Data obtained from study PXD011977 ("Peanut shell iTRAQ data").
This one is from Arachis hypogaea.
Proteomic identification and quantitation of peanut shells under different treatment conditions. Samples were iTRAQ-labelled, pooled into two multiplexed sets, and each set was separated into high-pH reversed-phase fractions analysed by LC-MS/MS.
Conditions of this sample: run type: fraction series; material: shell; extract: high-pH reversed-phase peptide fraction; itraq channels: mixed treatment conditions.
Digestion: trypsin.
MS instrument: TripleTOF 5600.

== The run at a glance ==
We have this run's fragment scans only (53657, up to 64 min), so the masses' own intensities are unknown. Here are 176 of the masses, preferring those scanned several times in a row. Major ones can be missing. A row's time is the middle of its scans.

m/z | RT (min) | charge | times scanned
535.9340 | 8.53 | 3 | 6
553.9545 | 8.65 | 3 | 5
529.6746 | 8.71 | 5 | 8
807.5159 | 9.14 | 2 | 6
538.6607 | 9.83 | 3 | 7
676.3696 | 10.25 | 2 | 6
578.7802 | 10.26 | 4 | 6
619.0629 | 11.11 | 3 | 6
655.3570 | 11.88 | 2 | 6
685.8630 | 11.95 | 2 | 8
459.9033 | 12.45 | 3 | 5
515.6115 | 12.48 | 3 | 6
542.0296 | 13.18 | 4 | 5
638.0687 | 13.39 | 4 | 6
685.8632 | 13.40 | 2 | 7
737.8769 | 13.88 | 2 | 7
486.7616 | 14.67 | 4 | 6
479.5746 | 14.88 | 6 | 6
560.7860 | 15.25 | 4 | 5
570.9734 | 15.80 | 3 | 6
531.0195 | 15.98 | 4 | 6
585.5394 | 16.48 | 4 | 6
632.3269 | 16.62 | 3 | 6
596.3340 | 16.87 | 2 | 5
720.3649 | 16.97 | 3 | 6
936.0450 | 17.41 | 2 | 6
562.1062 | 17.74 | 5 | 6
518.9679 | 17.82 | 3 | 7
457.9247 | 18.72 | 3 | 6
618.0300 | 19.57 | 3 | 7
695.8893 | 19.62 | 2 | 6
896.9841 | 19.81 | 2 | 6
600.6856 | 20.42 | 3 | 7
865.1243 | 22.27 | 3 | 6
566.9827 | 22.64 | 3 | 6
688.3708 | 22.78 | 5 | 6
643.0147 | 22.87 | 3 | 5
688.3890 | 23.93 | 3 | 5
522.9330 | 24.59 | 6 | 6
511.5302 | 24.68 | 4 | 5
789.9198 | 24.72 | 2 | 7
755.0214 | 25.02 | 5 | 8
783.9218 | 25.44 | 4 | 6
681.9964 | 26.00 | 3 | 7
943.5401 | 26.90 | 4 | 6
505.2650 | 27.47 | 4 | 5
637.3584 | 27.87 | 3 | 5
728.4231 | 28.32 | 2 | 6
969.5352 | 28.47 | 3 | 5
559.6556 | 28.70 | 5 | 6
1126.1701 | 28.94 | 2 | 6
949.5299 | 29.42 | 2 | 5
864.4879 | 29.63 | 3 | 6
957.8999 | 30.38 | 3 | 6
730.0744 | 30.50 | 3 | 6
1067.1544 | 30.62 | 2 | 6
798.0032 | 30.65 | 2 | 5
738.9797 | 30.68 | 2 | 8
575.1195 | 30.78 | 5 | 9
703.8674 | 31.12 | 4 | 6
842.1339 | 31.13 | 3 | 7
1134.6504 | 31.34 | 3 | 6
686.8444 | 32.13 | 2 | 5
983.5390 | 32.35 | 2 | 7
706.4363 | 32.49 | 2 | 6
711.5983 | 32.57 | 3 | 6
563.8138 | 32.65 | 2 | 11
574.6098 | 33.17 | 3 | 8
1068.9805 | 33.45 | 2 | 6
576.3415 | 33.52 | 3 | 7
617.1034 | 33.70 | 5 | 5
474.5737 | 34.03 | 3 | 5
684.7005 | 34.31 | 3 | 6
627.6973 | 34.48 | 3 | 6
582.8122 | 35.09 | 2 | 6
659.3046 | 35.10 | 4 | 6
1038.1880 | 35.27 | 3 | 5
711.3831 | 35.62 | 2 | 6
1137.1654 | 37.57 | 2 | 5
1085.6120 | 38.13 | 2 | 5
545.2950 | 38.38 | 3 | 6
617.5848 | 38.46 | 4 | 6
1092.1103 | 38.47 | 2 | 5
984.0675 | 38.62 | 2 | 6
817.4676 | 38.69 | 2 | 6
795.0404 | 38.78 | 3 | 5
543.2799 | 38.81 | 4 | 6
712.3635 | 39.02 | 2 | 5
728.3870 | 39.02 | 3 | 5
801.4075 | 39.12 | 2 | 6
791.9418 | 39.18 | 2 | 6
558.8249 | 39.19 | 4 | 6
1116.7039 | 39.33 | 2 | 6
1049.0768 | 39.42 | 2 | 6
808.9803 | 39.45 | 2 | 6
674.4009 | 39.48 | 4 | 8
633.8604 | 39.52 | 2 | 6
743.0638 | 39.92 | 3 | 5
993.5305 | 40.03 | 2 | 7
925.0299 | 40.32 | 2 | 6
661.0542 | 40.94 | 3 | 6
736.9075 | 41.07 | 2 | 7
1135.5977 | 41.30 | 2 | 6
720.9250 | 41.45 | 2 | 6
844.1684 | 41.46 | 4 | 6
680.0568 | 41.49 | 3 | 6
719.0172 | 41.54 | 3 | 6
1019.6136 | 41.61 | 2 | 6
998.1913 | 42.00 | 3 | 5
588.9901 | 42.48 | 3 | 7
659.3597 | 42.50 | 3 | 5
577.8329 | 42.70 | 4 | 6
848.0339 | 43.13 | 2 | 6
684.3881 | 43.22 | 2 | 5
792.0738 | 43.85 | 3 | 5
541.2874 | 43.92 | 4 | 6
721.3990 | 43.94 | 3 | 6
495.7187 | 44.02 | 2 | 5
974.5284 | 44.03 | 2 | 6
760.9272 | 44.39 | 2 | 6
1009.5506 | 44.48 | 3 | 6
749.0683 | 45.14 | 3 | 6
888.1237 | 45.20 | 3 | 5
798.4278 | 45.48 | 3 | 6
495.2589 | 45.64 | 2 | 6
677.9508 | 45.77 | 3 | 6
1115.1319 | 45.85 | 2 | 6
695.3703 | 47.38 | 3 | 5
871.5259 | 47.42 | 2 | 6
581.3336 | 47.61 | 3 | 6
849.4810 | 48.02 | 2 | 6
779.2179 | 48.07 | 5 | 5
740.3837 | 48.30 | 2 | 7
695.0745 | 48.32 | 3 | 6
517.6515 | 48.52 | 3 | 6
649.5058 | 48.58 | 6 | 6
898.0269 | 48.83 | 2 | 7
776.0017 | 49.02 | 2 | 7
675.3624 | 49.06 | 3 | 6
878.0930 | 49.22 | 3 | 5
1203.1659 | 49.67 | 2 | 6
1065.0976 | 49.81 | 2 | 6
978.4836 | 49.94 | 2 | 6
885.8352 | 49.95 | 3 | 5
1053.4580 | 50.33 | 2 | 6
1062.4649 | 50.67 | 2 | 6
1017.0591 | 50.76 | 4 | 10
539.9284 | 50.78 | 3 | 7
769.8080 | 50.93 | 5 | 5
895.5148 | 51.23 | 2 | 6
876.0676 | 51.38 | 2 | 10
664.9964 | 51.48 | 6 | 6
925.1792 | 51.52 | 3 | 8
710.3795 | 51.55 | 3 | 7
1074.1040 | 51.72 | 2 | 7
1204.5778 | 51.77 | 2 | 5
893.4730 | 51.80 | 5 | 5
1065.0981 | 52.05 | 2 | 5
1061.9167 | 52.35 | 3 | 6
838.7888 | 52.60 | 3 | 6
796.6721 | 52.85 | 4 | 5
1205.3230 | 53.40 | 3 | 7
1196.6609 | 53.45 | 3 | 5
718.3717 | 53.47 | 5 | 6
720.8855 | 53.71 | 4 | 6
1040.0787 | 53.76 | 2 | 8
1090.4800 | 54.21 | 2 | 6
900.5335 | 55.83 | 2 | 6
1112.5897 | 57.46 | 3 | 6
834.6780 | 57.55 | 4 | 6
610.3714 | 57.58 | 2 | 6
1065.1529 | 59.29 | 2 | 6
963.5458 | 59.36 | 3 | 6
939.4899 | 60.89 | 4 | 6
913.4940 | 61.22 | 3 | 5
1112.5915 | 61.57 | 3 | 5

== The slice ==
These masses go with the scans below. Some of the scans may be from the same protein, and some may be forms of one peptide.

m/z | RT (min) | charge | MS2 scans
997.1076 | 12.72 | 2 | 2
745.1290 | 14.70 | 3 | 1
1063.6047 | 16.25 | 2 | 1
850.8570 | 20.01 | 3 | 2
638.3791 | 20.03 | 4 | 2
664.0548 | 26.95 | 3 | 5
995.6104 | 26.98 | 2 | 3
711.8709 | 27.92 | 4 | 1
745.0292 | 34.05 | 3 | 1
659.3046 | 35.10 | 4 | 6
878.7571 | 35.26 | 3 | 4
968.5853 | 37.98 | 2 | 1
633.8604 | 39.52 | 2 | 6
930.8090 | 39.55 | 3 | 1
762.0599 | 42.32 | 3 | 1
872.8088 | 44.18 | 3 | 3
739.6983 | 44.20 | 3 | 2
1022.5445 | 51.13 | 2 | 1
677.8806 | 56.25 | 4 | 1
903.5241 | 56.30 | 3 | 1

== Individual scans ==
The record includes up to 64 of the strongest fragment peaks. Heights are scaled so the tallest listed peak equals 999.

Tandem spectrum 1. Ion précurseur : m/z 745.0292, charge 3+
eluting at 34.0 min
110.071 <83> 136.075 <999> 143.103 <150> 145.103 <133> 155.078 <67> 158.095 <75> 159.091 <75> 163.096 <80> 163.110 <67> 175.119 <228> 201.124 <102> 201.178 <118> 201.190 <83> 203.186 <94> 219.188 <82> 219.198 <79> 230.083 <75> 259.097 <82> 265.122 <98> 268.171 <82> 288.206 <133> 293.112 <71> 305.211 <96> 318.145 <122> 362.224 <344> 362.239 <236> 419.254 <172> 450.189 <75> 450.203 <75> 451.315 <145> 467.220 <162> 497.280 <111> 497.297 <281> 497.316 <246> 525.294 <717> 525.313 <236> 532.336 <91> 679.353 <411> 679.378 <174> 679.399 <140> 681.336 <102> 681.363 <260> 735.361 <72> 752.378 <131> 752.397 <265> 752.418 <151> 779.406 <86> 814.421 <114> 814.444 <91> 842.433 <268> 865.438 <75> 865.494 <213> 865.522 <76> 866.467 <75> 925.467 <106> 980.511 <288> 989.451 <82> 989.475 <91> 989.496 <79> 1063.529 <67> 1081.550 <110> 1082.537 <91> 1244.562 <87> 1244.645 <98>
Shortlist:
1) (itraq8)-GYPGYM(ox)YTDLATIYER, probability 99%
From: Vacuolar proton pump subunit B (Ahy_A09g041904, A0A445BE58)
Marked peaks:
* 175.119 = y1
* 467.220 = y3
* 681.363 = y5
* 752.397 = y6
* 865.494 = y7
* 980.511 = y8
* 1081.550 = y9
* 362.239 = b1
* 525.294 = b2
* 679.378 = b4
* 842.433 = b5
* 989.475 = b6
* 158.095 = y1-NH3
* 450.203 = y3-NH3
* 735.361 = y6-NH3
* 1063.529 = y9-H2O
* 497.297 = a2
* 814.444 = a5
* 265.122 = YT internal
* 293.112 = YE internal
* 318.145 = YPG internal
* 136.075 = imm(Y)
* 305.211 = cleaved tag

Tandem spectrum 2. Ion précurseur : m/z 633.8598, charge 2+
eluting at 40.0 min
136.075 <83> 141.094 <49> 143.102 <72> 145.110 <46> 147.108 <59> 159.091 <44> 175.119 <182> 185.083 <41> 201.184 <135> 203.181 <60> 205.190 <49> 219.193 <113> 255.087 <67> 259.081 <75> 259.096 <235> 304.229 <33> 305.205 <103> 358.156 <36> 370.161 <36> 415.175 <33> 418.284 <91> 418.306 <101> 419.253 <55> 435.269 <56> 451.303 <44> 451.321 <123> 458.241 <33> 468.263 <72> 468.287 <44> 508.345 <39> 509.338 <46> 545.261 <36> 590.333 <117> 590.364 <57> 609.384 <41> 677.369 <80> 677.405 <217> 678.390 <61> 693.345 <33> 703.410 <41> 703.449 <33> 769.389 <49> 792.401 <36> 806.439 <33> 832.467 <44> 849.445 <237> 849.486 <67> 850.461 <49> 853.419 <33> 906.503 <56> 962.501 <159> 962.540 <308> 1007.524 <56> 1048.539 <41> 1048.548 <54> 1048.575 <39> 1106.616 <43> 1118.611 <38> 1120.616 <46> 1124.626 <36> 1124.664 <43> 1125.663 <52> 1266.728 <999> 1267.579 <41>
Shortlist:
1) (itraq8)-IGDLELFR, probability 95%
From: PCI domain-containing protein (Ahy_A07g034732, A0A445CCK0)
Marked peaks:
* 175.119 = y1
* 435.269 = y3
* 677.405 = y5
* 849.445 = y7
* 590.333 = b3
* 832.467 = b5
* 1266.728 = parent

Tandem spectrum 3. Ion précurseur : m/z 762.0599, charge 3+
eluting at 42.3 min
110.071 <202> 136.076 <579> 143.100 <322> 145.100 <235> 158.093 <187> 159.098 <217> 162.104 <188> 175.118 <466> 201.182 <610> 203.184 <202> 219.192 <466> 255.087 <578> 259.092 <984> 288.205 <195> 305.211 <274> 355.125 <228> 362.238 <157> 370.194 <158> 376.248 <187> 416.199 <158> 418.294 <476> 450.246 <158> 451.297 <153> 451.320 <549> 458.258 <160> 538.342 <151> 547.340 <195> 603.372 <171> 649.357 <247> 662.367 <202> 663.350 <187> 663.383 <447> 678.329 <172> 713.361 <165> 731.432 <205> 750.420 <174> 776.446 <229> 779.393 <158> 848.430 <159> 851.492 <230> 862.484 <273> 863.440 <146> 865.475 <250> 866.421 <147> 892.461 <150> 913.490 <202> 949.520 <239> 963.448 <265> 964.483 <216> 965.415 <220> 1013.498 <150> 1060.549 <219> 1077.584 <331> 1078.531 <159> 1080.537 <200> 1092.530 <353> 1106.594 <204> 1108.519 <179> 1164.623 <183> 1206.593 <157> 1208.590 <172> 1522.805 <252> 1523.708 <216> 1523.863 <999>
Shortlist: no reliable match

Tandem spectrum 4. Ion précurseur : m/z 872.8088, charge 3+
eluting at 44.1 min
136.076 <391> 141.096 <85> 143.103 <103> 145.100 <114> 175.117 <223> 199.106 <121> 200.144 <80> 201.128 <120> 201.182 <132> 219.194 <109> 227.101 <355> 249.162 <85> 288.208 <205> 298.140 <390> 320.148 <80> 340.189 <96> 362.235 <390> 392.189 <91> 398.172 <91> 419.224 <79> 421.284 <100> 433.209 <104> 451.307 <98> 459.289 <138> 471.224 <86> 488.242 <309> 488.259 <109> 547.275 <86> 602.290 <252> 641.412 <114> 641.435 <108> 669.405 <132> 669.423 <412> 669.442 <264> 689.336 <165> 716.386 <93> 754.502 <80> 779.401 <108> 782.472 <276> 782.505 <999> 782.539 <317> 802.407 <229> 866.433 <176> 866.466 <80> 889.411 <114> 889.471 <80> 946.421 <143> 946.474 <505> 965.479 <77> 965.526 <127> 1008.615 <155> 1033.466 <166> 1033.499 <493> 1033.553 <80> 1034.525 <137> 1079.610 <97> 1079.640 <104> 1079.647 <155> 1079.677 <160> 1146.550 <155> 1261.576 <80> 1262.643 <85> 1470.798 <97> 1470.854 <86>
Shortlist:
1) (itraq8)-GPPILPEAYLDISGSSINPSER, probability 99%
From: Vacuolar proton pump subunit B (Ahy_A09g041904, A0A445BE58)
Marked peaks:
* 175.117 = y1
* 488.242 = y4
* 602.290 = y5
* 802.407 = y7
* 946.474 = y9
* 1033.499 = y10
* 362.235 = b1
* 459.289 = b2
* 669.423 = b4
* 782.505 = b5
* 1008.615 = b7
* 1079.640 = b8
* 1470.798 = b11
* 471.224 = y4-NH3
* 965.479 = y18-H2O^2
* 199.106 = PE-CO internal
* 227.101 = PE internal
* 298.140 = PEA internal
* 340.189 = LPE internal
* 421.284 = PPIL internal
* 136.076 = imm(Y)

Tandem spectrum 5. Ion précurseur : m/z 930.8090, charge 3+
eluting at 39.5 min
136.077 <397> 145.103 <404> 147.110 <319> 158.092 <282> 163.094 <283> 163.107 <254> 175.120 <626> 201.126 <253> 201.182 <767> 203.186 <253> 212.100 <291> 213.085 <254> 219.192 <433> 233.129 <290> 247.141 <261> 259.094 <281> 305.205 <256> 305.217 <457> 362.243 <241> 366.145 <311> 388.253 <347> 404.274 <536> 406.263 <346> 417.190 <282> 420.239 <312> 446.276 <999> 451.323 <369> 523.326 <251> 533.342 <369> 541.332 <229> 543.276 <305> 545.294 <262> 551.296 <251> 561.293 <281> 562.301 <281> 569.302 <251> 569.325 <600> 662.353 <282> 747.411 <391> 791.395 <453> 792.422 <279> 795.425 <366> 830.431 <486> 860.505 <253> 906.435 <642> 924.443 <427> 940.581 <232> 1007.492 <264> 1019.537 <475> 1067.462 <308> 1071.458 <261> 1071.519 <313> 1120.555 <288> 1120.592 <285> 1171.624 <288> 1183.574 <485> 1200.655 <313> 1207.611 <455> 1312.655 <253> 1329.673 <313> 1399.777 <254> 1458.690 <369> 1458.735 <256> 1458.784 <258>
Shortlist:
1) (itraq8)-TYPEEM(ox)IQTGISTIDVMN(deam)SIAR, probability 98%
From: Vacuolar proton pump subunit B (Ahy_A09g041904, A0A445BE58)
Marked peaks:
* 175.120 = y1
* 446.276 = y4
* 561.293 = y5
* 791.395 = y7
* 906.435 = y8
* 1019.537 = y9
* 1120.555 = y10
* 1207.611 = y11
* 406.263 = b1
* 569.325 = b2
* 795.425 = b4
* 1071.519 = b6
* 1312.655 = b8
* 158.092 = y1-NH3
* 1120.592 = b7-CH4SO
* 541.332 = a2
* 136.077 = imm(Y)
* 305.217 = cleaved tag

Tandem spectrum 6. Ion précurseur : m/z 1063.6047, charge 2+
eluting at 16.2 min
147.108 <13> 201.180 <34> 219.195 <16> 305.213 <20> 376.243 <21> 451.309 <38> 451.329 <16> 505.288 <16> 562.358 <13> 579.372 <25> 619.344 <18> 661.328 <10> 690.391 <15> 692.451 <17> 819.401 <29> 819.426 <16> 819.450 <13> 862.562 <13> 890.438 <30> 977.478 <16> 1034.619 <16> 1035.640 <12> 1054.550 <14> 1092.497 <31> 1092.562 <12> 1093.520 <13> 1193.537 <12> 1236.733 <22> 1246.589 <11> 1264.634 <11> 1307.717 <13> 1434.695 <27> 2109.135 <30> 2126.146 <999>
Shortlist:
1) (itraq8)-AENAEASDTAGLLQK(itraq8), probability 99%
From: RanBD1 domain-containing protein (Ahy_B05g073779, A0A444YWY8)
Marked peaks:
* 451.309 = y1
* 579.372 = y2
* 692.451 = y3
* 862.562 = y5
* 1236.733 = y9
* 1307.717 = y10
* 376.243 = b1
* 505.288 = b2
* 619.344 = b3
* 819.426 = b5
* 890.438 = b6
* 977.478 = b7
* 1092.497 = b8
* 1193.537 = b9
* 1434.695 = b12
* 562.358 = y2-NH3
* 1246.589 = b10-H2O
* 1054.550 = parent-H2O^2
* 2126.146 = parent
* 305.213 = cleaved tag

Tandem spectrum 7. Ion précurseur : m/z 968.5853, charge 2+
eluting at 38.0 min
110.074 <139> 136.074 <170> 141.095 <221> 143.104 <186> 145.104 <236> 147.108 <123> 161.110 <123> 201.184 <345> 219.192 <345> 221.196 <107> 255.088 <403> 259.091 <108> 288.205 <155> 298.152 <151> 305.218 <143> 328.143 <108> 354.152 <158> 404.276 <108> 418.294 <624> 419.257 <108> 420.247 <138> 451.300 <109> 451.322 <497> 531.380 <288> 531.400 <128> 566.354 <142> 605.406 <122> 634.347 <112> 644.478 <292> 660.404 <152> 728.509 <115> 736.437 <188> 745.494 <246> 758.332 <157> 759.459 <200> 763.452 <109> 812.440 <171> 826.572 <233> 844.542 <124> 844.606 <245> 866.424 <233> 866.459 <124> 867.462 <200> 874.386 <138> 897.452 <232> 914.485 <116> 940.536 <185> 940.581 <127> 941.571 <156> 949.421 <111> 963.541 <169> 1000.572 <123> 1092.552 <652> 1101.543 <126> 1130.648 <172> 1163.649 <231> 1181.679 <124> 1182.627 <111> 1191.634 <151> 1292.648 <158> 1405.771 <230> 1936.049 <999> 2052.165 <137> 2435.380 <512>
Shortlist:
1) (itraq8)-LILTVPDQWDK(itraq8), probability 99%
From: 4-coumarate--CoA ligase (Ahy_B08g094024, A0A444Y7M1)
Marked peaks:
* 451.322 = y1
* 566.354 = y2
* 1092.552 = y6
* 1191.634 = y7
* 1405.771 = y9
* 418.294 = b1
* 531.380 = b2
* 826.572 = b5-H2O

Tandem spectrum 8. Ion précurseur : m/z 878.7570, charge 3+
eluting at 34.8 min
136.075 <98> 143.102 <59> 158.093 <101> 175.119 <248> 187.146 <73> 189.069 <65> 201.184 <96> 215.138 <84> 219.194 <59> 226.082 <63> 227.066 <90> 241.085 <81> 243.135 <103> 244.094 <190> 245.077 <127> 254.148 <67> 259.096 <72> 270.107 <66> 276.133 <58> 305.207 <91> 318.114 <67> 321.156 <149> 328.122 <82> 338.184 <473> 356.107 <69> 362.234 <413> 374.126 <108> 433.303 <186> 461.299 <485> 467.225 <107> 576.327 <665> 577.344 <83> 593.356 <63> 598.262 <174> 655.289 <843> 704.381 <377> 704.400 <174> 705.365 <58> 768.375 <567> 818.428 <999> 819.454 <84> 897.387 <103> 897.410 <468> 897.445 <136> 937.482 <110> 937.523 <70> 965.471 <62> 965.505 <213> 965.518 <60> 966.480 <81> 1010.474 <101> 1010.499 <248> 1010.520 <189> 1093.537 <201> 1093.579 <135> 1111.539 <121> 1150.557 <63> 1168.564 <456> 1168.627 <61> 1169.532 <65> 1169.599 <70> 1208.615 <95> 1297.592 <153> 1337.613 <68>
Shortlist:
1) (itraq8)-GVDQNFQDEEGTLEIGMEYR, probability 99%
From: Vacuolar proton pump subunit B (Ahy_A09g041904, A0A445BE58)
Marked peaks:
* 175.119 = y1
* 338.184 = y2
* 467.225 = y3
* 598.262 = y4
* 655.289 = y5
* 768.375 = y6
* 897.410 = y7
* 1010.499 = y8
* 1111.539 = y9
* 1168.564 = y10
* 1297.592 = y11
* 362.234 = b1
* 461.299 = b2
* 576.327 = b3
* 704.381 = b4
* 818.428 = b5
* 965.505 = b6
* 1093.537 = b7
* 1337.613 = b9
* 158.093 = y1-NH3
* 321.156 = y2-NH3
* 1150.557 = y10-H2O
* 433.303 = a2
* 189.069 = GM internal
* 215.138 = TL internal
* 227.066 = DE-H2O internal
* 243.135 = LE internal
* 244.094 = DQ internal
* 245.077 = DE internal
* 276.133 = FQ internal
* 136.075 = imm(Y)

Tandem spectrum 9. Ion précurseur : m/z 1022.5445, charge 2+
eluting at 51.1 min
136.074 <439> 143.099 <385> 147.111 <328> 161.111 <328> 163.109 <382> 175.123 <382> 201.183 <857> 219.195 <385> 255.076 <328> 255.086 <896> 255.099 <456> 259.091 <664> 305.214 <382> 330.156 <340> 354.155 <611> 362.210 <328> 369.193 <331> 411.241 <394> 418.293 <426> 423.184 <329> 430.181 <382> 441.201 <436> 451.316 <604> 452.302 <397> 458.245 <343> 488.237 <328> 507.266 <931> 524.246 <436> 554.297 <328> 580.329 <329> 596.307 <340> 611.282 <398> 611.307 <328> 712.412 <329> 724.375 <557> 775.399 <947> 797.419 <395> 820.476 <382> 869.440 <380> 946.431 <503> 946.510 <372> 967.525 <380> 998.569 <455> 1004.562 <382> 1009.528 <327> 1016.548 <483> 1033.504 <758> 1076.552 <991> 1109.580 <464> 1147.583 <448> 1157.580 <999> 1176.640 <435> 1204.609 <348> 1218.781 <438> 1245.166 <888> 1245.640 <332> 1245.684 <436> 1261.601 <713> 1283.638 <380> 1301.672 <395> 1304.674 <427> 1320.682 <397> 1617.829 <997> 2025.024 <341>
Shortlist:
1) (itraq8)-SSTTTSTSSSTSSSK(itraq8), probability 60%
From: a variant or close relative of 2Fe-2S ferredoxin-type domain-containing protein (Ahy_B09g095250, A0A444XE35), if the peptide is right
Marked peaks:
* 451.316 = y1
* 712.412 = y4
* 580.329 = b3
* 869.440 = b6
* 1157.580 = y9-H2O
* 305.214 = cleaved tag

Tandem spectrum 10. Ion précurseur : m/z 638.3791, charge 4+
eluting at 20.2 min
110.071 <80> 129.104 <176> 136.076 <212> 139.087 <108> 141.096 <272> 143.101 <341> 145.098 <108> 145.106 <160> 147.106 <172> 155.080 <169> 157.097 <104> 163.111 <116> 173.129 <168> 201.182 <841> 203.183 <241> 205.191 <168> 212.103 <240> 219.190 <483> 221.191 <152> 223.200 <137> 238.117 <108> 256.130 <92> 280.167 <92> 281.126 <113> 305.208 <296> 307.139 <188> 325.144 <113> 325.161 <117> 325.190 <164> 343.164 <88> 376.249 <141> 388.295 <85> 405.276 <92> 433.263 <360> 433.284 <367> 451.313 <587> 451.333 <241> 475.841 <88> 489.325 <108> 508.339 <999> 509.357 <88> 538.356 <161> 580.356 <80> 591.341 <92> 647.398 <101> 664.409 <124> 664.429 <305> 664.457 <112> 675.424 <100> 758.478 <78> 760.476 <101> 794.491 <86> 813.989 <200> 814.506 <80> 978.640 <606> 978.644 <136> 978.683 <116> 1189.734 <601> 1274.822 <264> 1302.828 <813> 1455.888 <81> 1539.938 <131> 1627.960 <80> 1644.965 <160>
Shortlist:
1) (itraq8)-QK(itraq8)LPNLPGTSIEGVGK(itraq8), probability 99%
From: transketolase (Ahy_A02g006335, A0A445EA33)
Marked peaks:
* 451.313 = y1
* 508.339 = y2
* 664.429 = y4
* 433.263 = b1
* 433.284 = b2^2
* 978.644 = b3
* 538.356 = b4^2
* 1189.734 = b5
* 1302.828 = b6
* 1644.965 = b10
* 647.398 = y4-NH3
* 1539.938 = b9-H2O
* 1627.960 = b10-NH3
* 813.989 = b10-H2O^2
* 405.276 = a1
* 1274.822 = a6
* 305.208 = cleaved tag

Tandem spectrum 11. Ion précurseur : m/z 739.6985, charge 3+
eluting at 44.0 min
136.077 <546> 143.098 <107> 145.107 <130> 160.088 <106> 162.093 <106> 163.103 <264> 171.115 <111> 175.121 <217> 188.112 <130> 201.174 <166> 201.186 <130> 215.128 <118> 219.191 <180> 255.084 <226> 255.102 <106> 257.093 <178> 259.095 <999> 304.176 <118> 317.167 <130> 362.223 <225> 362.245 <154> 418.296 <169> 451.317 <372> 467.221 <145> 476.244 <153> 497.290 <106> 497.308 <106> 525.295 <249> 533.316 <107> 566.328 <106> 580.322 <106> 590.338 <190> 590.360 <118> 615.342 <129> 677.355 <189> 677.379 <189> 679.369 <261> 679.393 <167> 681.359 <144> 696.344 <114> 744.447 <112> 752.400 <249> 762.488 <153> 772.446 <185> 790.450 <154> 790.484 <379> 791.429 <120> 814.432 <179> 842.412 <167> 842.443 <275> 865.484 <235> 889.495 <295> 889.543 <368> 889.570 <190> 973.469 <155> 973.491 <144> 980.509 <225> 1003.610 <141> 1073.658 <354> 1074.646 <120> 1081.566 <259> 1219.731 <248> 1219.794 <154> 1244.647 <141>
Relative to scan 1, the neutral mass is about 15.99 Da lighter. The peaks in common include scan 1's b5, y1, y3, y5, y6, y7, y8 and y9. Shifted by that mass: scan 1's b6 to 973.469.
Shortlist:
1) (itraq8)-GYPGYMYTDLATIYER, probability 99%
From: Vacuolar proton pump subunit B (Ahy_A09g041904, A0A445BE58)
Marked peaks:
* 175.121 = y1
* 467.221 = y3
* 681.359 = y5
* 752.400 = y6
* 865.484 = y7
* 980.509 = y8
* 1081.566 = y9
* 525.295 = b2
* 679.369 = b4
* 842.443 = b5
* 973.469 = b6
* 497.308 = a2
* 136.077 = imm(Y)

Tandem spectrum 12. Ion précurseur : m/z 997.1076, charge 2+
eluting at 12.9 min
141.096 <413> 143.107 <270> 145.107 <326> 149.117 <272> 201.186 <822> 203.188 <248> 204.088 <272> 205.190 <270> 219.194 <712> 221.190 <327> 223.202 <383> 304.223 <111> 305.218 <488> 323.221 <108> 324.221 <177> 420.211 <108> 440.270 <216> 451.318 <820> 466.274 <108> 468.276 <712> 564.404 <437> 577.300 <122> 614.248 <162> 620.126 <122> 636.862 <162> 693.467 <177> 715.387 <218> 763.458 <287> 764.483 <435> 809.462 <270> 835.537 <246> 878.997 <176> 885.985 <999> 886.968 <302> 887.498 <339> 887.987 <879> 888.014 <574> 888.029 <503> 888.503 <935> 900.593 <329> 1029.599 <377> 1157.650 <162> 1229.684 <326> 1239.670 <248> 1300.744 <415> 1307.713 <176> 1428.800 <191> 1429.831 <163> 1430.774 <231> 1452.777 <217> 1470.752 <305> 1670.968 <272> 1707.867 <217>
Shortlist:
1) (itraq8)-YK(itraq8)EEAAELK(itraq8), probability 99%
From: transketolase (Ahy_A02g006335, A0A445EA33)
Marked peaks:
* 451.318 = y1
* 564.404 = y2
* 764.483 = y4
* 763.458 = y8^2
* 468.276 = b1
* 900.593 = b2
* 1029.599 = b3
* 1229.684 = b5
* 1300.744 = b6
* 715.387 = b7^2

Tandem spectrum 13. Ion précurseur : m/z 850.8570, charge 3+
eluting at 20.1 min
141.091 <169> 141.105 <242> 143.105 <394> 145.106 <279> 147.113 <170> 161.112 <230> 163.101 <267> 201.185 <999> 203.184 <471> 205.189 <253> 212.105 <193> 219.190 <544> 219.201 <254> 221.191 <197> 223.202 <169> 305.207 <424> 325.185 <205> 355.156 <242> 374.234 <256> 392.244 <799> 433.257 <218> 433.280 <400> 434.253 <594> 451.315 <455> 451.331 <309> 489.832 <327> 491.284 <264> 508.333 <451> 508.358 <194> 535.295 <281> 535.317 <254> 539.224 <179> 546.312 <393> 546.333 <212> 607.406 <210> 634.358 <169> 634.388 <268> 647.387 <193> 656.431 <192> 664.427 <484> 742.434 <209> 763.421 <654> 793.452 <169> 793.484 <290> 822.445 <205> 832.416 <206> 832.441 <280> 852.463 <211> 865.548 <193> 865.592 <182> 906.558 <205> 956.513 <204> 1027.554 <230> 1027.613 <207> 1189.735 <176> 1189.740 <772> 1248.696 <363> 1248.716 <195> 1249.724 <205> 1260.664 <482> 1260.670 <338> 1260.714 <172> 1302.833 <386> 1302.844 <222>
Same neutral mass as scan 10, at another charge and at about the same time. The peaks in common include that scan's b5, b6, y1, y2 and y4.
Shortlist:
1) (itraq8)-QK(itraq8)LPNLPGTSIEGVGK(itraq8), probability 99%
From: transketolase (Ahy_A02g006335, A0A445EA33)
Marked peaks:
* 451.315 = y1
* 508.333 = y2
* 607.406 = y3
* 664.427 = y4
* 793.484 = y5
* 906.558 = y6
* 1248.716 = y10
* 489.832 = b3^2
* 1189.740 = b5
* 1302.833 = b6
* 1249.724 = y10+i

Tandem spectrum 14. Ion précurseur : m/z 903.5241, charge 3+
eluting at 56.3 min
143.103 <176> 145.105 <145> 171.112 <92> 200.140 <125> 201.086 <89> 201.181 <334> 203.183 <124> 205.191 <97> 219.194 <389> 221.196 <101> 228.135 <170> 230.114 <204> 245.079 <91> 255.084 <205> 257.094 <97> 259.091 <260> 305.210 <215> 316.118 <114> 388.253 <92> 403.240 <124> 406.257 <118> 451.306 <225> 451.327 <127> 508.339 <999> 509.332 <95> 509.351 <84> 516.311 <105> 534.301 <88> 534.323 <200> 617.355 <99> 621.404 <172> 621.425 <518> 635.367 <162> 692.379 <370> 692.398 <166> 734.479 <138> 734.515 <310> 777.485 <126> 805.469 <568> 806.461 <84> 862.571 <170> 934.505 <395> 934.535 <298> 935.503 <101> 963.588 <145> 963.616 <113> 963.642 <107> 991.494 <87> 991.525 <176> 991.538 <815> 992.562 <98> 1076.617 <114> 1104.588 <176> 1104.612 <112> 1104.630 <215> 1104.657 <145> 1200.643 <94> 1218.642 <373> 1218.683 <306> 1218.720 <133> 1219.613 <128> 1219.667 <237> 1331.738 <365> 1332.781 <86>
Shortlist:
1) (itraq8)-TQTGIEGLNIAEDVTQLIGK(itraq8), probability 99%
From: Cysteine synthase (Ahy_A03g011429, A0A445DQT8)
Marked peaks:
* 508.339 = y2
* 621.425 = y3
* 734.515 = y4
* 862.571 = y5
* 963.616 = y6
* 406.257 = b1
* 534.323 = b2
* 635.367 = b3
* 692.379 = b4
* 805.469 = b5
* 934.505 = b6
* 991.538 = b7
* 1104.612 = b8
* 1218.683 = b9
* 1331.738 = b10
* 516.311 = b2-H2O
* 617.355 = b3-H2O
* 1200.643 = b9-H2O
* 171.112 = GI internal
* 200.140 = LN-CO internal
* 201.086 = AE internal
* 228.135 = LN internal
* 230.114 = QT internal
* 245.079 = ED internal
* 305.210 = cleaved tag
* 935.503 = b6+i

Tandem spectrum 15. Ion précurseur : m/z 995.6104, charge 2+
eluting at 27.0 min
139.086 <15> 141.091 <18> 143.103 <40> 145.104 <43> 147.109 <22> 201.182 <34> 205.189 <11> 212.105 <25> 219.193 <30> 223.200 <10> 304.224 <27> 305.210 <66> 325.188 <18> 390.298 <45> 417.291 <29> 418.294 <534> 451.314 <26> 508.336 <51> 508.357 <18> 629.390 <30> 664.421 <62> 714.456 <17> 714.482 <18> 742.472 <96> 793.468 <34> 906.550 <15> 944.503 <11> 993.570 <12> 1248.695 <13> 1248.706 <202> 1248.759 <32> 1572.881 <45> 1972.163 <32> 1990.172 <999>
Relative to scan 10, this peptide measures about 560.28 Da lighter. The peaks in common include scan 10's y1, y2 and y4.
Shortlist:
1) (itraq8)-LPNLPGTSIEGVGK(itraq8), probability 99%
From: transketolase (Ahy_A02g006335, A0A445EA33)
Marked peaks:
* 451.314 = y1
* 508.336 = y2
* 664.421 = y4
* 793.468 = y5
* 906.550 = y6
* 1248.706 = y10
* 1572.881 = y13
* 418.294 = b1
* 629.390 = b3
* 742.472 = b4
* 390.298 = a1
* 714.482 = a4
* 1990.172 = parent
* 305.210 = cleaved tag

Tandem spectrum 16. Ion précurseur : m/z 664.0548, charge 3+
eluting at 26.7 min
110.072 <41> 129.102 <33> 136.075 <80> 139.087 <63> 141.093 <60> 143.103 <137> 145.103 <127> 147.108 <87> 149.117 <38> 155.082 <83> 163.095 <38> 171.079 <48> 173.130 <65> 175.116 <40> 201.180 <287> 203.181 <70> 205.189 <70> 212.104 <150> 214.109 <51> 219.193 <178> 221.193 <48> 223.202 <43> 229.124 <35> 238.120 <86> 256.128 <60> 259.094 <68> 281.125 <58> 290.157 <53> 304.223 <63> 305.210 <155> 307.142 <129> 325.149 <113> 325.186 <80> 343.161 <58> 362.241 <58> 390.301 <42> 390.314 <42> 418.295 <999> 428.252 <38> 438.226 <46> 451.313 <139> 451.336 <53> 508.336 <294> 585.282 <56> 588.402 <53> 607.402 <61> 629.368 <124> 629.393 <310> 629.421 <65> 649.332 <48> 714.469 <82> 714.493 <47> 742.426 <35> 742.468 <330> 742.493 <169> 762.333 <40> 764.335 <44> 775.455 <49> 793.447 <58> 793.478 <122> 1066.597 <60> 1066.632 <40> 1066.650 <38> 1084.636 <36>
Same neutral mass as scan 15, in a different charge state and at about the same time. Shared peaks include that scan's b1, b3, b4, y1, y2 and y5.
Shortlist:
1) (itraq8)-LPNLPGTSIEGVGK(itraq8), probability 99%
From: transketolase (Ahy_A02g006335, A0A445EA33)
Marked peaks:
* 451.313 = y1
* 508.336 = y2
* 607.402 = y3
* 793.478 = y5
* 418.295 = b1
* 629.393 = b3
* 742.468 = b4
* 1084.636 = b8
* 775.455 = y5-H2O
* 1066.632 = b8-H2O
* 390.301 = a1
* 256.128 = PGT internal
* 325.186 = PNL internal
* 343.161 = PGTS internal
* 585.282 = PGTSIE internal
* 305.210 = cleaved tag

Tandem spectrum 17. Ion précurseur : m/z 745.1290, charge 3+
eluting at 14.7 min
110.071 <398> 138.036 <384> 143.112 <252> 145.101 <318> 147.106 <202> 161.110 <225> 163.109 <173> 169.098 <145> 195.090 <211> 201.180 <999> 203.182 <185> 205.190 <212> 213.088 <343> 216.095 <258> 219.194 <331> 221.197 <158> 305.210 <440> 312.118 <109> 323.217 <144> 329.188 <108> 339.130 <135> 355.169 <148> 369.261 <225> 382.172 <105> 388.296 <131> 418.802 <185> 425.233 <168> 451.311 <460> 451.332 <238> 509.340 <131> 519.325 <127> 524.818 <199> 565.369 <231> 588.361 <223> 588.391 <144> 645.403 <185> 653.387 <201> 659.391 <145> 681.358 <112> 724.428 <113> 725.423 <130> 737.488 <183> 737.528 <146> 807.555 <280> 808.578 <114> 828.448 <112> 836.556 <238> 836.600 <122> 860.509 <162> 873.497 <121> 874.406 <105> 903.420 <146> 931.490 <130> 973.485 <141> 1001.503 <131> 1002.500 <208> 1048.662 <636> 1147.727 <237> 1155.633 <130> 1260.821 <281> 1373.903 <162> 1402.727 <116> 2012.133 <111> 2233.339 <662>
Shortlist:
1) (itraq8)-K(itraq8)VPDVLLNTGHK(itraq8), probability 99%
From: NADP-dependent oxidoreductase domain-containing protein (Ahy_A05g022678, A0A445D194)
Marked peaks:
* 451.311 = y1
* 645.403 = y3
* 369.261 = b1^2
* 418.802 = b2^2
* 1048.662 = b4
* 1147.727 = b5
* 1260.821 = b6
* 1373.903 = b7
* 565.369 = b5-H2O^2
* 808.578 = a2
* 110.071 = imm(H)

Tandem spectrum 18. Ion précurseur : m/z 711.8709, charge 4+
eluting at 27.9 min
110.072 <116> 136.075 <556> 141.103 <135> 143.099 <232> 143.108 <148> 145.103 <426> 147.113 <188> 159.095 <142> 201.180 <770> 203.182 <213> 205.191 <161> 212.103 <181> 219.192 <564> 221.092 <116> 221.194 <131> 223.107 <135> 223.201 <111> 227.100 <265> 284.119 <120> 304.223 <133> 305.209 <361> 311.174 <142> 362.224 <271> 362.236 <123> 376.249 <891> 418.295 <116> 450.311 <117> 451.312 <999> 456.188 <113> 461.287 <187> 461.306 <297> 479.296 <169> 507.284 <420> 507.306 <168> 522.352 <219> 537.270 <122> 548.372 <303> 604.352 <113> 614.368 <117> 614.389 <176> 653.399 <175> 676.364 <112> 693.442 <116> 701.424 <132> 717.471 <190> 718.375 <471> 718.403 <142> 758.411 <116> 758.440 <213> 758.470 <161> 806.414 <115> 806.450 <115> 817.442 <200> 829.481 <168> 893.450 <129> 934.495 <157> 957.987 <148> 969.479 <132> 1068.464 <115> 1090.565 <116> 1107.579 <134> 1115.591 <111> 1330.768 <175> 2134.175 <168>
Shortlist:
1) (itraq8)-AMPNVLMLRPADGN(deam)ETAGSYK(itraq8), probability 75%
2) (itraq8)-AMPNVLMLRPADGNETAGSYK(itraq8) isolated at M+1, probability 15%
From: transketolase (Ahy_A02g006335, A0A445EA33)
Marked peaks (top candidate):
* 451.312 = y1
* 614.389 = y2
* 701.424 = y3
* 758.440 = y4
* 829.481 = y5
* 376.249 = b1
* 507.284 = b2
* 604.352 = b3
* 718.375 = b4
* 817.442 = b5
* 1330.768 = b9
* 957.987 = b15^2
* 479.296 = a2
* 311.174 = PNV internal
* 136.075 = imm(Y)

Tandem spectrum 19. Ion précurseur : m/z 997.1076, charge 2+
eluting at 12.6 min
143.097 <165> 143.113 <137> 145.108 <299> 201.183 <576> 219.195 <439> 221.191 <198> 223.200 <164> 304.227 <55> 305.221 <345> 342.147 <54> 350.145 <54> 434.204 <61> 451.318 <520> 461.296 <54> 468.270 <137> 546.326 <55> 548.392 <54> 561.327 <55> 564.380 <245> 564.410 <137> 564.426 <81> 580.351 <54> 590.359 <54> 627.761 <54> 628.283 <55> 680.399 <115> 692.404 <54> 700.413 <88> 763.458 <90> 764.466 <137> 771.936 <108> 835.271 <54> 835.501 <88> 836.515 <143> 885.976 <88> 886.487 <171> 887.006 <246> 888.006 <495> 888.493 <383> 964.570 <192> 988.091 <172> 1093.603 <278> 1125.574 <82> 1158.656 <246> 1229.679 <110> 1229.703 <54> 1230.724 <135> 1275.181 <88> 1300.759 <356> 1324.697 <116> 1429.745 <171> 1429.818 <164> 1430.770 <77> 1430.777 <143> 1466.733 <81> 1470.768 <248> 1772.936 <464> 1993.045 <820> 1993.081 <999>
The same precursor as scan 12 and at about the same time. Shared peaks include that scan's b1, b5, b6, y1, y2 and y8^2.
Shortlist:
1) (itraq8)-YK(itraq8)EEAAELK(itraq8), probability 99%
From: transketolase (Ahy_A02g006335, A0A445EA33)
Marked peaks:
* 451.318 = y1
* 564.410 = y2
* 964.570 = y6
* 1093.603 = y7
* 763.458 = y8^2
* 468.270 = b1
* 1158.656 = b4
* 1229.703 = b5
* 1300.759 = b6
* 771.936 = b8^2
* 988.091 = parent-H2O^2

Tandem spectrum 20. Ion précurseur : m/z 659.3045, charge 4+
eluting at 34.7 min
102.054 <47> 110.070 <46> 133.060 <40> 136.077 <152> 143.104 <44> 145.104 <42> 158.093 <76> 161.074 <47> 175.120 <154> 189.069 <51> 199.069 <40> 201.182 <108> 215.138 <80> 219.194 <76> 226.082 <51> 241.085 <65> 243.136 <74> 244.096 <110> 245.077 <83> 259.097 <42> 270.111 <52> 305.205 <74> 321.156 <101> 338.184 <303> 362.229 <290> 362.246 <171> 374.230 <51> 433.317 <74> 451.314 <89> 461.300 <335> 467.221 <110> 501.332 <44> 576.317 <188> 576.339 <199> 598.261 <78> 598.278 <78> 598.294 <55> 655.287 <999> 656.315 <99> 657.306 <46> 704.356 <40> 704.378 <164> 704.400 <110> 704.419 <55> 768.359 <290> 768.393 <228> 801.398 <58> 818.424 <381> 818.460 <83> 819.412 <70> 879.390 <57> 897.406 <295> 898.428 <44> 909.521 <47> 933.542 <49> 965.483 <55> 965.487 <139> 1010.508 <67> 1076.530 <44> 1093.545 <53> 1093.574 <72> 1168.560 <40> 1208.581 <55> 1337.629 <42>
Same neutral mass as scan 8, in a different charge state and at about the same time. Recurring here: that scan's y2, y3, y4, y5, y6, y7, y8 and y10.
Shortlist:
1) (itraq8)-GVDQNFQDEEGTLEIGMEYR, probability 99%
From: Vacuolar proton pump subunit B (Ahy_A09g041904, A0A445BE58)
Marked peaks:
* 175.120 = y1
* 338.184 = y2
* 467.221 = y3
* 598.261 = y4
* 655.287 = y5
* 768.359 = y6
* 897.406 = y7
* 1010.508 = y8
* 1168.560 = y10
* 362.229 = b1
* 461.300 = b2
* 576.339 = b3
* 704.378 = b4
* 818.424 = b5
* 965.487 = b6
* 1093.545 = b7
* 1208.581 = b8
* 1337.629 = b9
* 158.093 = y1-NH3
* 321.156 = y2-NH3
* 879.390 = y7-H2O
* 801.398 = b5-NH3
* 1076.530 = b7-NH3
* 161.074 = GM-CO internal
* 189.069 = GM internal
* 215.138 = TL internal
* 245.077 = DE internal
* 102.054 = imm(E)
* 136.077 = imm(Y)

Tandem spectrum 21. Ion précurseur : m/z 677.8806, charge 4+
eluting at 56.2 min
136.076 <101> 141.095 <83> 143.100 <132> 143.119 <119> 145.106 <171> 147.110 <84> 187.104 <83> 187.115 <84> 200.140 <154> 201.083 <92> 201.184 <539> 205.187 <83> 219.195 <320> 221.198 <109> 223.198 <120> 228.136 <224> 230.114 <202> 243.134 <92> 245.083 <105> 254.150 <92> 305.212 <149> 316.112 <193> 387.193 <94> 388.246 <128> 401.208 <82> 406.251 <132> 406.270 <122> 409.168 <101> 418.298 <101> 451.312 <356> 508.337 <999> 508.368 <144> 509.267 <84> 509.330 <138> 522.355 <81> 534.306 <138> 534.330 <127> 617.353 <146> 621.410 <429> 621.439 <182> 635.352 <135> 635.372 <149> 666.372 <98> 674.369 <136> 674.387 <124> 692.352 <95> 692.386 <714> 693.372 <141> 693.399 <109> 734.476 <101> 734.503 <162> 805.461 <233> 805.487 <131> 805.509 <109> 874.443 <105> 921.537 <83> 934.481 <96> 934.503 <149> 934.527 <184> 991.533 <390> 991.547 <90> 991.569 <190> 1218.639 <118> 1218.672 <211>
The same neutral mass as scan 14, in a different charge state and at about the same time. Shared peaks include scan 14's b3, b4, b5, b6, b7, b9, y2 and y4.
Shortlist:
1) (itraq8)-TQTGIEGLNIAEDVTQLIGK(itraq8), probability 90%
From: Cysteine synthase (Ahy_A03g011429, A0A445DQT8)
Marked peaks:
* 451.312 = y1
* 508.337 = y2
* 734.503 = y4
* 635.372 = b3
* 692.386 = b4
* 805.461 = b5
* 934.503 = b6
* 991.533 = b7
* 1218.672 = b9
* 617.353 = b3-H2O
* 674.369 = b4-H2O
* 316.112 = AED internal
* 305.212 = cleaved tag

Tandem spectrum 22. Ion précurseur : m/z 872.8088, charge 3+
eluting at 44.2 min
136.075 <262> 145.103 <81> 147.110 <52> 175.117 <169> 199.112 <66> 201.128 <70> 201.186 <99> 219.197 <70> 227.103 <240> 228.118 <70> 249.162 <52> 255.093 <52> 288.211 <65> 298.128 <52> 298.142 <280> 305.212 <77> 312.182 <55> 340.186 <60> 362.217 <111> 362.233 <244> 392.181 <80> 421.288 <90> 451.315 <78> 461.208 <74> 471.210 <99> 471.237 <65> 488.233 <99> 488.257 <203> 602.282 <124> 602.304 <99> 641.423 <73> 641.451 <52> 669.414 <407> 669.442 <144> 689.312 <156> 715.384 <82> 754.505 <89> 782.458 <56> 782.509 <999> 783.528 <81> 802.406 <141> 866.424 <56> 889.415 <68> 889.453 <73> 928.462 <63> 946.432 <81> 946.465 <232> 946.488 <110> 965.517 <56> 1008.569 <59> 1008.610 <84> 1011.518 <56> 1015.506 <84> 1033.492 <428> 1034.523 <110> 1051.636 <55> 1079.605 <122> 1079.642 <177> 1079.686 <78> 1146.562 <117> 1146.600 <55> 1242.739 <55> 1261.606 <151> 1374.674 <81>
Same precursor as scan 4 and at about the same time. The peaks in common include that scan's b5, b7, b8, y1, y5, y7, y9 and y10.
Shortlist:
1) (itraq8)-GPPILPEAYLDISGSSINPSER, probability 99%
From: Vacuolar proton pump subunit B (Ahy_A09g041904, A0A445BE58)
Marked peaks:
* 175.117 = y1
* 602.282 = y5
* 715.384 = y6
* 802.406 = y7
* 889.453 = y8
* 946.465 = y9
* 1033.492 = y10
* 1146.562 = y11
* 1261.606 = y12
* 1374.674 = y13
* 362.233 = b1
* 669.414 = b4
* 782.509 = b5
* 1008.610 = b7
* 1079.642 = b8
* 928.462 = y9-H2O
* 227.103 = PE internal
* 298.142 = PEA internal
* 340.186 = LPE internal
* 392.181 = YLD internal
* 689.312 = PEAYLD internal
* 136.075 = imm(Y)
* 305.212 = cleaved tag

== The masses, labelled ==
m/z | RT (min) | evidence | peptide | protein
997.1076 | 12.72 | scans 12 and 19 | (itraq8)-YK(itraq8)EEAAELK(itraq8) | transketolase (A0A445EA33)
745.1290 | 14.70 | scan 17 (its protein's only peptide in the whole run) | (itraq8)-K(itraq8)VPDVLLNTGHK(itraq8) | NADP-dependent oxidoreductase domain-containing protein (A0A445D194) (rests on one peptide)
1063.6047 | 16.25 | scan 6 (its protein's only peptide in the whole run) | (itraq8)-AENAEASDTAGLLQK(itraq8) | RanBD1 domain-containing protein (A0A444YWY8) (rests on one peptide)
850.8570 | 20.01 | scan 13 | (itraq8)-QK(itraq8)LPNLPGTSIEGVGK(itraq8) | transketolase (A0A445EA33)
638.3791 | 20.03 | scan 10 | (itraq8)-QK(itraq8)LPNLPGTSIEGVGK(itraq8) | transketolase (A0A445EA33)
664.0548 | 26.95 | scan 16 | (itraq8)-LPNLPGTSIEGVGK(itraq8) | transketolase (A0A445EA33)
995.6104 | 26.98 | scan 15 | (itraq8)-LPNLPGTSIEGVGK(itraq8) | transketolase (A0A445EA33)
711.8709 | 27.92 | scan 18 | (itraq8)-AMPNVLMLRPADGN(deam)ETAGSYK(itraq8) (uncertain) | transketolase (A0A445EA33)
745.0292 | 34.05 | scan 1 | (itraq8)-GYPGYM(ox)YTDLATIYER | Vacuolar proton pump subunit B (A0A445BE58)
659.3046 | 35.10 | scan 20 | (itraq8)-GVDQNFQDEEGTLEIGMEYR | Vacuolar proton pump subunit B (A0A445BE58)
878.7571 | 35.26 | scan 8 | (itraq8)-GVDQNFQDEEGTLEIGMEYR | Vacuolar proton pump subunit B (A0A445BE58)
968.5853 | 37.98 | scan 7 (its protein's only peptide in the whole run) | (itraq8)-LILTVPDQWDK(itraq8) | 4-coumarate--CoA ligase (A0A444Y7M1) (rests on one peptide)
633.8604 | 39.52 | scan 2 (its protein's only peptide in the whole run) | (itraq8)-IGDLELFR | PCI domain-containing protein (A0A445CCK0) (rests on one peptide)
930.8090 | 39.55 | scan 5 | (itraq8)-TYPEEM(ox)IQTGISTIDVMN(deam)SIAR | Vacuolar proton pump subunit B (A0A445BE58)
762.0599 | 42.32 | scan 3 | unlabelled | -
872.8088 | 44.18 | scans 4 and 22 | (itraq8)-GPPILPEAYLDISGSSINPSER | Vacuolar proton pump subunit B (A0A445BE58)
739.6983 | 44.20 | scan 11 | (itraq8)-GYPGYMYTDLATIYER | Vacuolar proton pump subunit B (A0A445BE58)
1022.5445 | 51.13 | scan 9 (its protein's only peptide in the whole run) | (itraq8)-SSTTTSTSSSTSSSK(itraq8) (uncertain) | a variant or close relative of 2Fe-2S ferredoxin-type domain-containing protein (A0A444XE35), if the peptide is right (rests on one peptide)
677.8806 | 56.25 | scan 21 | (itraq8)-TQTGIEGLNIAEDVTQLIGK(itraq8) | Cysteine synthase (A0A445DQT8)
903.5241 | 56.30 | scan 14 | (itraq8)-TQTGIEGLNIAEDVTQLIGK(itraq8) | Cysteine synthase (A0A445DQT8)

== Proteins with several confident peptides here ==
- Scans 1, 4, 5, 8, 11, 20 and 22: 4 peptides of Vacuolar proton pump subunit B (Ahy_A09g041904, A0A445BE58). These scans cover residues 2-21, 115-158 and 316-331 of its 557 residues.
- Scans 10, 12, 13, 15, 16, 18 and 19: 4 peptides of transketolase (Ahy_A02g006335, A0A445EA33). These scans cover residues 395-403, 559-579 and 596-611 of its 738 residues.